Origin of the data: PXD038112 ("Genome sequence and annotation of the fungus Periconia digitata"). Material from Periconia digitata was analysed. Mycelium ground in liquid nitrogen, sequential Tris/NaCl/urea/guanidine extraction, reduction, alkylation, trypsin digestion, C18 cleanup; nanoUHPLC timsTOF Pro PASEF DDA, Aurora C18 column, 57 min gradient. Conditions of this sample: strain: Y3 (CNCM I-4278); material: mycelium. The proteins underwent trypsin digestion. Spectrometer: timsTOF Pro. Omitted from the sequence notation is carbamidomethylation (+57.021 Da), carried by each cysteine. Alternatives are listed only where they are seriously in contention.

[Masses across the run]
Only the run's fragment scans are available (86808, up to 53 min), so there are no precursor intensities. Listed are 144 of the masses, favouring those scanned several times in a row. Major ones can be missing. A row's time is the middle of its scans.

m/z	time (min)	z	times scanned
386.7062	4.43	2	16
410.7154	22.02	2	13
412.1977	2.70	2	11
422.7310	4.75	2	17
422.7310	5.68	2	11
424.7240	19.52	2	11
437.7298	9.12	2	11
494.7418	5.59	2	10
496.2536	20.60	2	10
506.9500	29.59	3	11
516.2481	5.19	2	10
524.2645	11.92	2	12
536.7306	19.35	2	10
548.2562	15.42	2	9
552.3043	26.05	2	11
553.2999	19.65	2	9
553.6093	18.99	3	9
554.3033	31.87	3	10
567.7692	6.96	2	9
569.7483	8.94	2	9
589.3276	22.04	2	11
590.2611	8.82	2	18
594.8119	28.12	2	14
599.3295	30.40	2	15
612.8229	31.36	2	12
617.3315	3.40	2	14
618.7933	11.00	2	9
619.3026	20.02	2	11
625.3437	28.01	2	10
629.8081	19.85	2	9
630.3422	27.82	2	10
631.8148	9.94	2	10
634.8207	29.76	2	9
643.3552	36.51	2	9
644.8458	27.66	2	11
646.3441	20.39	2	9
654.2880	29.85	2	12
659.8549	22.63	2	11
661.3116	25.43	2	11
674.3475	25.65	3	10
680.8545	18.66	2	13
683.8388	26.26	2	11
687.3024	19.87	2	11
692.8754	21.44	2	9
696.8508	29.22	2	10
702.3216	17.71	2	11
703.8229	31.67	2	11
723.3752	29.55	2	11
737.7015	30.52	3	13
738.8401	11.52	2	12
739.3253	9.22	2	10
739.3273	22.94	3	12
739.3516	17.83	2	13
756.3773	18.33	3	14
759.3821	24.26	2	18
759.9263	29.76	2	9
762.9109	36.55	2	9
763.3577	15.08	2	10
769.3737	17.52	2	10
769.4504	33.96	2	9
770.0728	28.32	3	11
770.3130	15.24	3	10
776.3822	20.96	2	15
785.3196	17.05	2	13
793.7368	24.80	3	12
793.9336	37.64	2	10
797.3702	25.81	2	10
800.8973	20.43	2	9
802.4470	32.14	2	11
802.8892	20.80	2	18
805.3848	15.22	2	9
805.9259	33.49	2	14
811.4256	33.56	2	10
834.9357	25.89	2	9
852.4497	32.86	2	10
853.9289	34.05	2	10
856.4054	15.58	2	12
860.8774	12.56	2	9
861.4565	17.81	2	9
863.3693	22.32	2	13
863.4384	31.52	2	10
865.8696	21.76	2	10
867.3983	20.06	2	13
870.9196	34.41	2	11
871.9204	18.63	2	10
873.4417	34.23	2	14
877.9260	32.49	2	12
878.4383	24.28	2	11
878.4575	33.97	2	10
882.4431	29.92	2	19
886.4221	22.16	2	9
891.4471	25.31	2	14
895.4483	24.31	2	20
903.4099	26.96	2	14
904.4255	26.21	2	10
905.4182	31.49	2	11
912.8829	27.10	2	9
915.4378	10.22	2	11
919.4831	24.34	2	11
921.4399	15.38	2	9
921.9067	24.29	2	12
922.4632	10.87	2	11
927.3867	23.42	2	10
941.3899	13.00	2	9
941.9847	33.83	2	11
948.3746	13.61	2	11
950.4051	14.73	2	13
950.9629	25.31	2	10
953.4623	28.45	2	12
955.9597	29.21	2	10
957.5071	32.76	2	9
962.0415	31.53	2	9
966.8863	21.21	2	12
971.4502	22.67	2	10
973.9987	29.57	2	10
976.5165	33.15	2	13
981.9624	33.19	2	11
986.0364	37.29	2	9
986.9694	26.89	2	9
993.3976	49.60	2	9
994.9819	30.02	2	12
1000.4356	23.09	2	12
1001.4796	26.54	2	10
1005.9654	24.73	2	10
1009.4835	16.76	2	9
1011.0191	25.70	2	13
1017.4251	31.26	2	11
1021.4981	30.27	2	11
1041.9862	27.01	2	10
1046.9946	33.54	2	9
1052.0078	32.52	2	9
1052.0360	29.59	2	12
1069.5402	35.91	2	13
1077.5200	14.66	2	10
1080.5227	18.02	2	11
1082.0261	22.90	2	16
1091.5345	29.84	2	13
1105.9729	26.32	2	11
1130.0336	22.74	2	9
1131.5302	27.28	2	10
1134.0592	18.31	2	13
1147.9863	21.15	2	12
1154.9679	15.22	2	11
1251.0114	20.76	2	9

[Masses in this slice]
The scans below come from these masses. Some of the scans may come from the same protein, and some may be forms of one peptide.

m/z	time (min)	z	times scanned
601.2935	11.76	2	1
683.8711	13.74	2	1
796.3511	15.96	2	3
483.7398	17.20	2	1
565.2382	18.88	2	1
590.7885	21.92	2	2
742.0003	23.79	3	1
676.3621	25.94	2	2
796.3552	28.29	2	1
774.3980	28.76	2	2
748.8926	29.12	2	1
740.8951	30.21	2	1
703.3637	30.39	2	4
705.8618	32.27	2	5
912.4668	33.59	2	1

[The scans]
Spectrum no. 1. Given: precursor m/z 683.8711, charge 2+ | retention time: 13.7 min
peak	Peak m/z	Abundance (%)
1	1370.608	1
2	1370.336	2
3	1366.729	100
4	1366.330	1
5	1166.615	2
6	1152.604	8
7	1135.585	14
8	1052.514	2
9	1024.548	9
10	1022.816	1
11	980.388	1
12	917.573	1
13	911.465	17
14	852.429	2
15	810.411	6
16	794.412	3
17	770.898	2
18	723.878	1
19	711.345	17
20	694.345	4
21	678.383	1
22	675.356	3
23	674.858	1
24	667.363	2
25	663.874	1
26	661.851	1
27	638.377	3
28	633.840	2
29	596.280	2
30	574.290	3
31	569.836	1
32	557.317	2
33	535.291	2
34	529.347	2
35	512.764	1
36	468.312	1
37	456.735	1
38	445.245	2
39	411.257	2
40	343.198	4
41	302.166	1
Ions assigned: b3+ = 343.198; y4+ = 445.245; b5+ = 557.317; y5+ = 574.290; b6-H2O+ = 638.377; p-H2O++ = 674.858; p-NH3++ = 675.356; y6+ = 711.345; y7+ = 810.411; y8+ = 911.465; y9+ = 1024.548; y10-NH3+ = 1135.585; y10+ = 1152.604; p+ = 1366.729
Best match: TLQITVHEQAAR
Confidence: very strong, 99%

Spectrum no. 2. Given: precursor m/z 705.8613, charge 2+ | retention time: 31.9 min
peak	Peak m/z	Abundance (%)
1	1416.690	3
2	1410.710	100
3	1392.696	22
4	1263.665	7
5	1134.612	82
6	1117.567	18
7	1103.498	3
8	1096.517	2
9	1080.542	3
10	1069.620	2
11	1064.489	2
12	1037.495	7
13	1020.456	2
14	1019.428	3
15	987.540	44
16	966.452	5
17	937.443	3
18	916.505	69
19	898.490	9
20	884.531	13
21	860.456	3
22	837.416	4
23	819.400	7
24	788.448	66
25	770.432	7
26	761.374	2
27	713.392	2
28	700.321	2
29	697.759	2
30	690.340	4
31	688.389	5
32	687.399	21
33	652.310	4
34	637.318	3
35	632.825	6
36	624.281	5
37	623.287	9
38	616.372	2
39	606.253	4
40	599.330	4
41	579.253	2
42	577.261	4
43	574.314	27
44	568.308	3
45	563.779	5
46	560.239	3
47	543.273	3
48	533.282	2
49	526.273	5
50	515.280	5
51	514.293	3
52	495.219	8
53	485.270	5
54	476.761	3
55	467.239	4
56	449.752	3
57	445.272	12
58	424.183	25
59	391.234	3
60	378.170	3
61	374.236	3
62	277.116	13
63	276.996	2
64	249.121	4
Ions assigned: a2+ = 249.121; b2+ = 277.116; y3+ = 374.236; b3+ = 424.183; y4+ = 445.272; y8-H2O++ = 449.752; y9-H2O++ = 485.270; b4+ = 495.219; y5+ = 574.314; b5-NH3+ = 606.253; b5+ = 623.287; y6+ = 687.399; y7-H2O+ = 770.432; y7+ = 788.448; b7-H2O+ = 819.400; b7+ = 837.416; y8-H2O+ = 898.490; y8+ = 916.505; b8+ = 966.452; y9+ = 987.540; b9-NH3+ = 1020.456; b9+ = 1037.495; y10-NH3+ = 1117.567; y10+ = 1134.612; y11+ = 1263.665; p+ = 1410.710
Best match: FEFAQTLEAVQK
Confidence: very strong, 99%

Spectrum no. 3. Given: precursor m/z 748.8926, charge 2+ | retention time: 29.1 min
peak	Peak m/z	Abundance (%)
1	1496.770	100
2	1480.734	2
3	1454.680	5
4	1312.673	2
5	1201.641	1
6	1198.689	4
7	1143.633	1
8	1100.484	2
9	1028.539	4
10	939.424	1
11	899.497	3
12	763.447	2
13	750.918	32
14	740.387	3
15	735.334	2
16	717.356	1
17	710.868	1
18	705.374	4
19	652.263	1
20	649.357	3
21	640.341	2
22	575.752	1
Ions assigned: y5+ = 649.357; y12++ = 705.374; b7+ = 735.334; y7+ = 899.497; y8+ = 1028.539; y11+ = 1312.673; p+ = 1496.770
Best match: SPNGIEHIFIVDR
Confidence: strong, 90%

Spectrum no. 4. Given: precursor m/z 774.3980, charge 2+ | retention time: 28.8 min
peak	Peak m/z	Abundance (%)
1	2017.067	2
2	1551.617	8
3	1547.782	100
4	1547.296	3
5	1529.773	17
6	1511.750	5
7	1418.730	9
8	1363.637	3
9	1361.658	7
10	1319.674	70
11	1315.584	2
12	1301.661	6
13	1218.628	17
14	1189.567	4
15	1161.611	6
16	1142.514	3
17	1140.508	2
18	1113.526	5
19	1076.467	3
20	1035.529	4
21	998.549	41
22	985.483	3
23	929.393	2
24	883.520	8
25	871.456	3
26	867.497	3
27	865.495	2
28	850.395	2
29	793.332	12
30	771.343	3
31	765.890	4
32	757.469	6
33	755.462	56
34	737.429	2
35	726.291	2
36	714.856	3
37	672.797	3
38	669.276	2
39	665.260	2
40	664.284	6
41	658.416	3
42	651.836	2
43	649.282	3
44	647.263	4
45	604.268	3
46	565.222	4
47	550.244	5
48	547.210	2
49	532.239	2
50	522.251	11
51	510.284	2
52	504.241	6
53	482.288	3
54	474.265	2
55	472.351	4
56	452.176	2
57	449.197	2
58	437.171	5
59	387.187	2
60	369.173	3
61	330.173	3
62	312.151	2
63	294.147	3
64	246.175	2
Ions assigned: y2+ = 246.175; b3-H2O+ = 312.151; b4-H2O+ = 369.173; b4+ = 387.187; y4+ = 472.351; a5+ = 522.251; b5-H2O+ = 532.239; b5+ = 550.244; b6-H2O+ = 647.263; y12-NH3++ = 651.836; y6+ = 658.416; y7+ = 755.462; p-NH3++ = 765.890; b7+ = 793.332; y8-H2O+ = 865.495; y8+ = 883.520; b9-H2O+ = 929.393; y9+ = 998.549; y10+ = 1161.611; y11+ = 1218.628; y12-H2O+ = 1301.661; y12+ = 1319.674; y13+ = 1418.730; p+ = 1547.782
Best match: EVTGYDQPGELLVK
Confidence: very strong, 99%

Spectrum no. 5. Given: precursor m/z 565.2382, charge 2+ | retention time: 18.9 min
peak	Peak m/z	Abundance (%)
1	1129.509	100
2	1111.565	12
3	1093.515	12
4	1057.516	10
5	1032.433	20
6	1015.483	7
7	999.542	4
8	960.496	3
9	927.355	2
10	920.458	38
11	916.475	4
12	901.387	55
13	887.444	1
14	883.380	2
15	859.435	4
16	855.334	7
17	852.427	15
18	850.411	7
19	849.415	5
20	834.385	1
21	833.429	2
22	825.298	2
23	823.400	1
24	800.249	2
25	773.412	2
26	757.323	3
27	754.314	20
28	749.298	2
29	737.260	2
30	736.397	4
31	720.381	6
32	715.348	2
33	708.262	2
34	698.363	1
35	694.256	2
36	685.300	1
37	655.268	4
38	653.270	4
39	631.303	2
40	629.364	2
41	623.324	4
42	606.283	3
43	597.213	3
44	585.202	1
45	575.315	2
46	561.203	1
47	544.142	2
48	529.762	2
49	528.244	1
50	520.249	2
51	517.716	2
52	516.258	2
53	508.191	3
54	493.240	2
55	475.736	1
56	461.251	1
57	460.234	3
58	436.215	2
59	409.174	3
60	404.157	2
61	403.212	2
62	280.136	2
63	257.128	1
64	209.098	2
Ions assigned: y4+ = 436.215; y5+ = 493.240; y9-NH3++ = 508.191; y6+ = 653.270; b6+ = 694.256; y7+ = 754.314; b7+ = 825.298; y8-H2O+ = 883.380; y8+ = 901.387; y9+ = 1032.433
Best match: PMFTCGMTGK
Confidence: very strong, 99%

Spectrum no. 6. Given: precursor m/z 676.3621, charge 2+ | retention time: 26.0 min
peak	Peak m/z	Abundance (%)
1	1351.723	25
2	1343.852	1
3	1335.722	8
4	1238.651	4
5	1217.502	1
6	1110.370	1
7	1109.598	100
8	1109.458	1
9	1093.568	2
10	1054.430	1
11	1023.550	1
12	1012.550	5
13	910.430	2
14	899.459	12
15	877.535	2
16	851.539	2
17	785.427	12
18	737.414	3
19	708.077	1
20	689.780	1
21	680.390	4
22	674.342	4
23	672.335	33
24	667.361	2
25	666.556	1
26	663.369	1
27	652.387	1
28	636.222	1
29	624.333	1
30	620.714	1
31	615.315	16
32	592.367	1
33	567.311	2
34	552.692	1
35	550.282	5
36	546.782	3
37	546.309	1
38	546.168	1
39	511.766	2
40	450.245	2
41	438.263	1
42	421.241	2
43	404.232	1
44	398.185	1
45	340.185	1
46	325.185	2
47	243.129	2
Ions assigned: int(PLN) = 325.185; b3+ = 340.185; y4+ = 404.232; y10++ = 450.245; y12-H2O++ = 546.309; b5-NH3+ = 550.282; b5+ = 567.311; y7+ = 615.315; b6-NH3+ = 663.369; p-H2O++ = 667.361; y8+ = 672.335; b6+ = 680.390; b7+ = 737.414; y9+ = 785.427; y10+ = 899.459; y11+ = 1012.550; y12+ = 1109.598; y13+ = 1238.651; p+ = 1351.723
Best match: LEPLNLGPGGGATR
Confidence: very strong, 99%

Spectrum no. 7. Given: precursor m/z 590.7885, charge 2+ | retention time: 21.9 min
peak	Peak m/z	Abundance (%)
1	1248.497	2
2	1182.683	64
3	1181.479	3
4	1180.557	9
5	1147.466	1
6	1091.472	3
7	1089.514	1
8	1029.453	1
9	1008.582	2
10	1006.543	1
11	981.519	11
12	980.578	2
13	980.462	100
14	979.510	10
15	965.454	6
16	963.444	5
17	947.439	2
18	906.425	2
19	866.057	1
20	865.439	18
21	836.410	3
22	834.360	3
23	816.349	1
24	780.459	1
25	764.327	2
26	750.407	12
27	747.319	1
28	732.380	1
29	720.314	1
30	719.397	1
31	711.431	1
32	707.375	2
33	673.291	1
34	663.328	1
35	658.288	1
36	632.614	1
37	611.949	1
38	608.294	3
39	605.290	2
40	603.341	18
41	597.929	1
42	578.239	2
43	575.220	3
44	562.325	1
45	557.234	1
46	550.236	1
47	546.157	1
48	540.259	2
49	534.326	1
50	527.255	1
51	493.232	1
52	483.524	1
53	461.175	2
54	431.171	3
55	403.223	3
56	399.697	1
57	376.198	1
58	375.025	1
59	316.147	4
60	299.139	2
Ions assigned: b3+ = 316.147; y4+ = 403.223; b4+ = 431.171; y10++ = 540.259; b5+ = 578.239; y6+ = 603.341; y7+ = 750.407; y8+ = 865.439; b8+ = 906.425; b9+ = 963.444; y9+ = 980.462
Best match: TVDDFISQGAK
Confidence: very strong, 99%

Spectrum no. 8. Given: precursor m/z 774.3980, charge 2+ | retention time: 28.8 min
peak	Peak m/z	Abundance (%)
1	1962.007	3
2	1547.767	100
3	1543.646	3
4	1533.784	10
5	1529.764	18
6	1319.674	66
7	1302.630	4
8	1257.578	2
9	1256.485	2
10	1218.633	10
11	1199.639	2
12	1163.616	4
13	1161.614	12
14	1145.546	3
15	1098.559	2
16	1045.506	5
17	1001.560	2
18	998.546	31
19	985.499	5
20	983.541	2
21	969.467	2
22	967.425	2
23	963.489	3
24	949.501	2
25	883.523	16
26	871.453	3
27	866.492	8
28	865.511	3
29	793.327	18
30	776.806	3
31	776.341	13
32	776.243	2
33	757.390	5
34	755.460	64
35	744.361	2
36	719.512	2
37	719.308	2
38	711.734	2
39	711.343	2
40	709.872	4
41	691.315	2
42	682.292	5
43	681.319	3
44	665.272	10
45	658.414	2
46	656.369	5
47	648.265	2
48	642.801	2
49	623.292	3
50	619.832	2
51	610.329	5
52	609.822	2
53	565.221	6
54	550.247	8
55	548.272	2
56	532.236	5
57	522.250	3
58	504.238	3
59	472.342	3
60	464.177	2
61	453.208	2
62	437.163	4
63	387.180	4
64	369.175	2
Same precursor as scan 4 and at about the same time. Recurring here: that scan's y4+, y6+, y7+, y8+, y9+, y10+, y11+ and y12+.
Ions assigned: b4-H2O+ = 369.175; b4+ = 387.180; int(TGYD) = 437.163; int(GYDQ) = 464.177; y4+ = 472.342; a5+ = 522.250; b5-H2O+ = 532.236; b5+ = 550.247; y11++ = 609.822; y6+ = 658.414; b6+ = 665.272; y13++ = 709.872; y7+ = 755.460; b7+ = 793.327; y8-H2O+ = 865.511; y8-NH3+ = 866.492; y8+ = 883.523; y9+ = 998.546; y10+ = 1161.614; y11+ = 1218.633; b12+ = 1302.630; y12+ = 1319.674
Best match: EVTGYDQPGELLVK
Confidence: very strong, 99%

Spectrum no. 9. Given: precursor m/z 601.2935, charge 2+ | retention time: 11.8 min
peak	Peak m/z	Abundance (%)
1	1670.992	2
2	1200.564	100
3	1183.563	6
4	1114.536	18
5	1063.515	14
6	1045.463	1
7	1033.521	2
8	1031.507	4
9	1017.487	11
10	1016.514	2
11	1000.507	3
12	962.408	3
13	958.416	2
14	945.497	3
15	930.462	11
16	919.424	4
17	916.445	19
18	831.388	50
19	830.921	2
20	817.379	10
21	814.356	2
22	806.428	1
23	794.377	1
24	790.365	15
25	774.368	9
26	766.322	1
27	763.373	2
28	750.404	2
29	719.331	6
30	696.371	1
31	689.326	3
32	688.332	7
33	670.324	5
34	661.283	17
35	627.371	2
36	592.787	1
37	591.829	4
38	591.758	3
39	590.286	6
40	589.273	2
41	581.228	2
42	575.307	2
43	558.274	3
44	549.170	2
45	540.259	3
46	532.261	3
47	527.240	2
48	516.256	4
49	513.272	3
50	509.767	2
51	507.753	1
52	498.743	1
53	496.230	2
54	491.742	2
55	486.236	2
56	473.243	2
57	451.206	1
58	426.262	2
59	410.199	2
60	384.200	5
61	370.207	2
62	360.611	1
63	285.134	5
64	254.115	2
Ions assigned: b5-H2O+ = 410.199; y5+ = 661.283; y6+ = 774.368; y7-NH3+ = 814.356; y7+ = 831.388; y8+ = 930.462; y9+ = 1017.487; y10+ = 1114.536
Best match: SPSVGIEENNR
Confidence: very strong, 99%

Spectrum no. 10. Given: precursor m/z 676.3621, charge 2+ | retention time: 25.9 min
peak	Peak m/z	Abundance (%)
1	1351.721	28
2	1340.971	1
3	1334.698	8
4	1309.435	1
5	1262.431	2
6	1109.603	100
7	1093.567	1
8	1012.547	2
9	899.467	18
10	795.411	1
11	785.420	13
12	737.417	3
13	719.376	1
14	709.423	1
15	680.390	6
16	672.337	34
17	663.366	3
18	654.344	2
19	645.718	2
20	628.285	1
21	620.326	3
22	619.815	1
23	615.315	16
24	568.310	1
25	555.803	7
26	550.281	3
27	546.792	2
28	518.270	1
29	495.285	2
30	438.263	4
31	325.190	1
Same precursor as scan 6 and at about the same time. Shared peaks include scan 6's b6+, b7+, y7+, y8+, y9+, y10+, y11+ and y12+.
Ions assigned: y6+ = 518.270; y12-NH3++ = 546.792; b5-NH3+ = 550.281; y7+ = 615.315; y13++ = 619.815; b6-NH3+ = 663.366; y8+ = 672.337; b6+ = 680.390; a7+ = 709.423; b7+ = 737.417; y9+ = 785.420; y10+ = 899.467; y11+ = 1012.547; y12+ = 1109.603; p+ = 1351.721
Best match: LEPLNLGPGGGATR
Confidence: very strong, 99%

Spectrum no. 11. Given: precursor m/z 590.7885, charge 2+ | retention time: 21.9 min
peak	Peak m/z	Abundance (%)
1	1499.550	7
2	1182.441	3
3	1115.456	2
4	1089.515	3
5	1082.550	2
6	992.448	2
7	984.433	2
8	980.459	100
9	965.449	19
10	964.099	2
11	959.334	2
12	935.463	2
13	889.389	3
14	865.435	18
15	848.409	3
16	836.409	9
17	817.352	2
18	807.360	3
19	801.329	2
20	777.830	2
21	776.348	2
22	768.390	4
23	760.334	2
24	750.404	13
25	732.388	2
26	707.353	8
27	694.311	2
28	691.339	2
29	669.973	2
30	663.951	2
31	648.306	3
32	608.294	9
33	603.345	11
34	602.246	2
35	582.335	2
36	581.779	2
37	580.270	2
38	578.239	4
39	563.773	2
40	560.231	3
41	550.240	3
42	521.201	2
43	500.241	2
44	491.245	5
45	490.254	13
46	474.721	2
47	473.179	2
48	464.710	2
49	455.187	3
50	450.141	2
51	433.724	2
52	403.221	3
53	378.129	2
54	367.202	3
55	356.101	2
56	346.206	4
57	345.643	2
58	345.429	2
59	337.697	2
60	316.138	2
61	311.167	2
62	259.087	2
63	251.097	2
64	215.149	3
Same precursor as scan 7 and at about the same time. The peaks in common include that scan's b5+, y4+, y6+, y7+, y8+ and y9+.
Ions assigned: y7-NH3++ = 367.202; int(DDF) = 378.129; y4+ = 403.221; y5+ = 490.254; b5-H2O+ = 560.231; b5+ = 578.239; p-H2O++ = 581.779; y6+ = 603.345; b6+ = 691.339; y7-H2O+ = 732.388; y7+ = 750.404; b7-H2O+ = 760.334; y8-NH3+ = 848.409; y8+ = 865.435; b8-NH3+ = 889.389; y9+ = 980.459
Best match: TVDDFISQGAK
Confidence: very strong, 99%

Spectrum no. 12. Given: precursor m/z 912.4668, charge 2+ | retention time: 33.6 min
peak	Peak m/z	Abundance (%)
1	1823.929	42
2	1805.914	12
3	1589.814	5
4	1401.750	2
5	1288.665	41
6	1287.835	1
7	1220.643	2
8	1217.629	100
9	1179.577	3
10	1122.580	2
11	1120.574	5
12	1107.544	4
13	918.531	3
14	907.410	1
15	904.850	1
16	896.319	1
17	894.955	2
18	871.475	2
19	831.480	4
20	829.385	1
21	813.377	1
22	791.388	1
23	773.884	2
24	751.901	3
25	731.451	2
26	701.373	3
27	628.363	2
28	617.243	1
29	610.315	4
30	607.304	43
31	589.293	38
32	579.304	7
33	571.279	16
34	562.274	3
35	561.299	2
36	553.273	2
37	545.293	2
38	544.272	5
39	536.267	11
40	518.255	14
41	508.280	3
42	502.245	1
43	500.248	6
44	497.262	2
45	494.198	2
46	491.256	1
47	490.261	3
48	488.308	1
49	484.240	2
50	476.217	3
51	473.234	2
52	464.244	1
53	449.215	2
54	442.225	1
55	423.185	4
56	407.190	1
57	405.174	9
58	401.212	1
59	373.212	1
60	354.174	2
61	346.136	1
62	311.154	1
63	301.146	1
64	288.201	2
Ions assigned: y2+ = 288.201; b4-H2O+ = 405.174; b4+ = 423.185; b5-H2O+ = 518.255; b5+ = 536.267; b6-H2O+ = 589.293; b6+ = 607.304; y13++ = 701.373; y14++ = 751.901; b8+ = 791.388; y7+ = 831.480; y10+ = 1120.574; y11+ = 1217.629; y12+ = 1288.665; y13+ = 1401.750; y15+ = 1589.814; p+ = 1823.929
Best match: SFSTLAPSDSTELTVLR
Confidence: very strong, 99%

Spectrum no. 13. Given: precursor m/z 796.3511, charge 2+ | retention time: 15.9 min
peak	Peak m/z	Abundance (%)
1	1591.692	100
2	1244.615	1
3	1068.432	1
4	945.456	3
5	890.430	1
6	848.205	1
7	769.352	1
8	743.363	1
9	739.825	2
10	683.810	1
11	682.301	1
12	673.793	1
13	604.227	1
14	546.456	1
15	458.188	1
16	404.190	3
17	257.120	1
Ions assigned: y3+ = 404.190; b4+ = 458.188; y11-NH3++ = 673.793; y12++ = 739.825
Best match: [Acetyl]-ADQTDQPDKFPCK
Confidence: strong, 90%

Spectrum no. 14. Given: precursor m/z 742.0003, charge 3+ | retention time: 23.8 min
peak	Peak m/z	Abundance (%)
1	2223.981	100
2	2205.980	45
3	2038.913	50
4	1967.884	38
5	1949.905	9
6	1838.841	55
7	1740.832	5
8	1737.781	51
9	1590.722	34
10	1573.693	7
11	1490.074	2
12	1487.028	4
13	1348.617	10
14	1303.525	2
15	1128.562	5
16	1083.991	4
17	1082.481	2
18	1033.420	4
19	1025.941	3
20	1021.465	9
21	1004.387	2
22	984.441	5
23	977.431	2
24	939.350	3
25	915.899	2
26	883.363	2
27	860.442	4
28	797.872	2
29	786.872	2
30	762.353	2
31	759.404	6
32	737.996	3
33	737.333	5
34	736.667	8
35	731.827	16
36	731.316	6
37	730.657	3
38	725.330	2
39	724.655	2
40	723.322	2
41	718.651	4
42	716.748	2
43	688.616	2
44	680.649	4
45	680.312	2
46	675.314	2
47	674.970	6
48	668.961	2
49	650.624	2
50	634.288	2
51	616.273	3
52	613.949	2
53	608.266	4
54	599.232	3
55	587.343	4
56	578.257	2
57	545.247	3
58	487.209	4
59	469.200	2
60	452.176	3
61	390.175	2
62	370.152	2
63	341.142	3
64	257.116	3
Ions assigned: int(MHT) = 370.152; int(FQN) = 390.175; b5-H2O+ = 469.200; b5+ = 487.209; y5+ = 587.343; b6-H2O+ = 616.273; b6+ = 634.288; y18+++ = 680.312; y13-NH3++ = 723.322; y13++ = 731.827; y7+ = 759.404; b7+ = 762.353; y14-H2O++ = 786.872; y8+ = 860.442; y17++ = 984.441; y10+ = 1128.562; y12+ = 1348.617; y14-NH3+ = 1573.693; y14+ = 1590.722; y15+ = 1737.781; y16+ = 1838.841; y17-H2O+ = 1949.905; y17+ = 1967.884; y18+ = 2038.913; p+ = 2223.981
Best match: ANAETFQNGYMHTGDEAVIR
Confidence: very strong, 99%

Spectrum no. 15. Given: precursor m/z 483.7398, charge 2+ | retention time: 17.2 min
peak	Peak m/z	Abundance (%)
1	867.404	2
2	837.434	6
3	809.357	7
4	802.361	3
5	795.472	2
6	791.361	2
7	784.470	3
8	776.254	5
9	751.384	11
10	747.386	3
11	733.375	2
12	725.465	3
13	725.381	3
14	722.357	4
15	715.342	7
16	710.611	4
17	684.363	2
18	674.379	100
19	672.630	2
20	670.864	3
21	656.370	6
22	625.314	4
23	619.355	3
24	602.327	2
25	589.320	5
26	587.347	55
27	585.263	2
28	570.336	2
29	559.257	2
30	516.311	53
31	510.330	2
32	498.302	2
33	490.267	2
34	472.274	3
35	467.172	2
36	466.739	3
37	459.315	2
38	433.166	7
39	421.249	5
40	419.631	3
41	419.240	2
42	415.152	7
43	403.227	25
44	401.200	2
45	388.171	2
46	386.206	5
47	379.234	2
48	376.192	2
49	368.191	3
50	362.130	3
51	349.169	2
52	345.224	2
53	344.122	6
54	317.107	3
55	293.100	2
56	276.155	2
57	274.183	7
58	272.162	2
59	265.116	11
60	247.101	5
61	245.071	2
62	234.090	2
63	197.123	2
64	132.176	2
Ions assigned: a2+ = 265.116; y2+ = 274.183; b3-H2O+ = 362.130; int(SALE) = 401.200; y3+ = 403.227; b4-H2O+ = 433.166; y4-H2O+ = 498.302; y4+ = 516.311; y5+ = 587.347; y6-H2O+ = 656.370; y6+ = 674.379; y7+ = 837.434
Best match: EYSALEVR
Confidence: very strong, 99%

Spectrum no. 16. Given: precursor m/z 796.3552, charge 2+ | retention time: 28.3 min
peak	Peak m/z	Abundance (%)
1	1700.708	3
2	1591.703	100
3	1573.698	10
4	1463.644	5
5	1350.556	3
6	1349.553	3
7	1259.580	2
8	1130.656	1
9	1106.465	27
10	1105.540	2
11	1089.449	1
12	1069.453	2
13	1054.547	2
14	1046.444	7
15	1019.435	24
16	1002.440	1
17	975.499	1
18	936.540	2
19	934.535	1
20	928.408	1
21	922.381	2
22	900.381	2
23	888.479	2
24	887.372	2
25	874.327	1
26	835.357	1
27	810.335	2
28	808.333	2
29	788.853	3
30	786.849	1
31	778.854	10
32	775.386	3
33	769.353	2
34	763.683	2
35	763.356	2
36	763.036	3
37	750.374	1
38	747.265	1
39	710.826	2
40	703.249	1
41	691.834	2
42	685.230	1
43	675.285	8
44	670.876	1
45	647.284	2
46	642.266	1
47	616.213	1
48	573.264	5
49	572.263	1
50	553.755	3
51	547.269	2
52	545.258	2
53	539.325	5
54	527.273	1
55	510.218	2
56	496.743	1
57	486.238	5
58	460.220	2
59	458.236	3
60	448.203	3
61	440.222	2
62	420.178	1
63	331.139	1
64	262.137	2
Ions assigned: y2+ = 262.137; int(GWS) = 331.139; y9++ = 510.218; b5+ = 573.264; y12++ = 675.285; y7+ = 808.333; y8+ = 922.381; b9+ = 928.408; y9+ = 1019.435; y10-NH3+ = 1089.449; y10+ = 1106.465; y12+ = 1349.553; y12+ isotope = 1350.556
Best match: ELGWSPNSGSEWDK
Confidence: very strong, 99%

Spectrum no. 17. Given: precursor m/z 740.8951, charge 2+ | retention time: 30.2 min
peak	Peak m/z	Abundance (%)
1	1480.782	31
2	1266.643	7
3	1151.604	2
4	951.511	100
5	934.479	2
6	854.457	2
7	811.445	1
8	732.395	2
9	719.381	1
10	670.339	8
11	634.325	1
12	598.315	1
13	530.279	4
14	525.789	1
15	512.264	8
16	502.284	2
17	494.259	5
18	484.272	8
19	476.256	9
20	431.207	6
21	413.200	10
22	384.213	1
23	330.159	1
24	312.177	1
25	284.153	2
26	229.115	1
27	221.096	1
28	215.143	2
Ions assigned: b2+ = 215.143; int(LD) = 229.115; y2+ = 312.177; b3+ = 330.159; b4-H2O+ = 413.200; b4+ = 431.207; y8++ = 476.256; y4+ = 484.272; a5+ = 502.284; b5-H2O+ = 512.264; y9++ = 525.789; b5+ = 530.279; y5+ = 670.339; p-NH3++ = 732.395; b8+ = 811.445; y7+ = 854.457; y8-NH3+ = 934.479; y8+ = 951.511; b11-H2O+ = 1151.604; y11+ = 1266.643; p+ = 1480.782
Best match: TLDTVPLAWATHR
Confidence: very strong, 99%

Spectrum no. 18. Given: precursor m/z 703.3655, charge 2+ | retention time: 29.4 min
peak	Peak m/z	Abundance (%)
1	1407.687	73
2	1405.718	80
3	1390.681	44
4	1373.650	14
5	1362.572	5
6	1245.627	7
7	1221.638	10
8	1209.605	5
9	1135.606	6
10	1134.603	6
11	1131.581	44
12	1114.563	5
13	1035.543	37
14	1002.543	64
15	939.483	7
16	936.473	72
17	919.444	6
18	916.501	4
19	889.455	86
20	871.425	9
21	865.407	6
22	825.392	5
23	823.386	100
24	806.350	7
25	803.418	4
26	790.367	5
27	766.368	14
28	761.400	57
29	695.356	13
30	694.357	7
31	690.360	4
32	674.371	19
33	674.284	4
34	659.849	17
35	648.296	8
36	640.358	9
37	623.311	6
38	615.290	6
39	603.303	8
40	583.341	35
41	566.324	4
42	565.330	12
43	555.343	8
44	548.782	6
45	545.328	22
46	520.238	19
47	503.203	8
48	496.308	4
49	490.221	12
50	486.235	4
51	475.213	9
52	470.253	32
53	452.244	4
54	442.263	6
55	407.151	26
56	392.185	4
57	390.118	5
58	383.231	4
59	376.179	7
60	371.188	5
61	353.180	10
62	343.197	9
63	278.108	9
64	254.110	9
Ions assigned: b3-H2O+ = 254.110; a4+ = 343.197; b4-H2O+ = 353.180; b4+ = 371.188; y3+ = 376.179; a5+ = 442.263; b5-H2O+ = 452.244; b5+ = 470.253; y4+ = 490.221; int(PSVVL) = 496.308; a6+ = 555.343; b6-H2O+ = 565.330; b6+ = 583.341; y5+ = 603.303; b7+ = 640.358; y12++ = 659.849; p-H2O++ = 694.357; y6+ = 766.368; b8+ = 803.418; y7-NH3+ = 806.350; y7+ = 823.386; b9+ = 916.501; y8-NH3+ = 919.444; y8+ = 936.473; y9+ = 1035.543; y10+ = 1134.603; y10+ isotope = 1135.606; y11+ = 1221.638; p+ = 1405.718
Best match: SPSVVLGYLNNDK
Confidence: very strong, 99%

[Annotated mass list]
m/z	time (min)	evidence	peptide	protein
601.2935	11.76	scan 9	SPSVGIEENNR	Phenylacetyl-CoA ligase-like protein (A0A9W4U7L1)
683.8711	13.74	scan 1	TLQITVHEQAAR	Phenylacetyl-CoA ligase-like protein (A0A9W4U7L1)
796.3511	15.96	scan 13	[Acetyl]-ADQTDQPDKFPCK	Pcc1-domain-containing protein (A0A9W4XPB7)
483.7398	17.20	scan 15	EYSALEVR	Phenylacetyl-CoA ligase-like protein (A0A9W4U7L1)
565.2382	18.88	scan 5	PMFTCGMTGK	Phenylacetyl-CoA ligase-like protein (A0A9W4U7L1)
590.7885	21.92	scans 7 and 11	TVDDFISQGAK	Phenylacetyl-CoA ligase-like protein (A0A9W4U7L1)
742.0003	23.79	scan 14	ANAETFQNGYMHTGDEAVIR	Phenylacetyl-CoA ligase-like protein (A0A9W4U7L1)
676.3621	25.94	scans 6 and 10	LEPLNLGPGGGATR	Phenylacetyl-CoA ligase-like protein (A0A9W4U7L1)
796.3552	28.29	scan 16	ELGWSPNSGSEWDK	Phenylacetyl-CoA ligase-like protein (A0A9W4U7L1)
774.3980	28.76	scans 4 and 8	EVTGYDQPGELLVK	Phenylacetyl-CoA ligase-like protein (A0A9W4U7L1)
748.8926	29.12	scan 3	SPNGIEHIFIVDR	Phenylacetyl-CoA ligase-like protein (A0A9W4U7L1)
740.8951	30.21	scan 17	TLDTVPLAWATHR	Phenylacetyl-CoA ligase-like protein (A0A9W4U7L1)
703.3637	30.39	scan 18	SPSVVLGYLNNDK	Phenylacetyl-CoA ligase-like protein (A0A9W4U7L1)
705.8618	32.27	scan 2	FEFAQTLEAVQK	Phenylacetyl-CoA ligase-like protein (A0A9W4U7L1)
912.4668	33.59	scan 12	SFSTLAPSDSTELTVLR	Pcc1-domain-containing protein (A0A9W4XPB7)

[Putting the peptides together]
- Scans 1, 2, 3, 4, 5, 6, 7, 8, 9, 10, 11, 14, 15, 16, 17 and 18: 13 peptides of Phenylacetyl-CoA ligase-like protein (PDIGIT_LOCUS2906, A0A9W4U7L1). These scans cover residues 41-58, 71-84, 93-105, 179-189, 193-206, 234-245, 293-304, 406-452, 454-466 and 517-527 of its 585 residues.
- Scans 12 and 13: 2 peptides of Pcc1-domain-containing protein (PDIGIT_LOCUS5444, A0A9W4XPB7). These scans cover residues 2-14 and 47-63 of its 119 residues.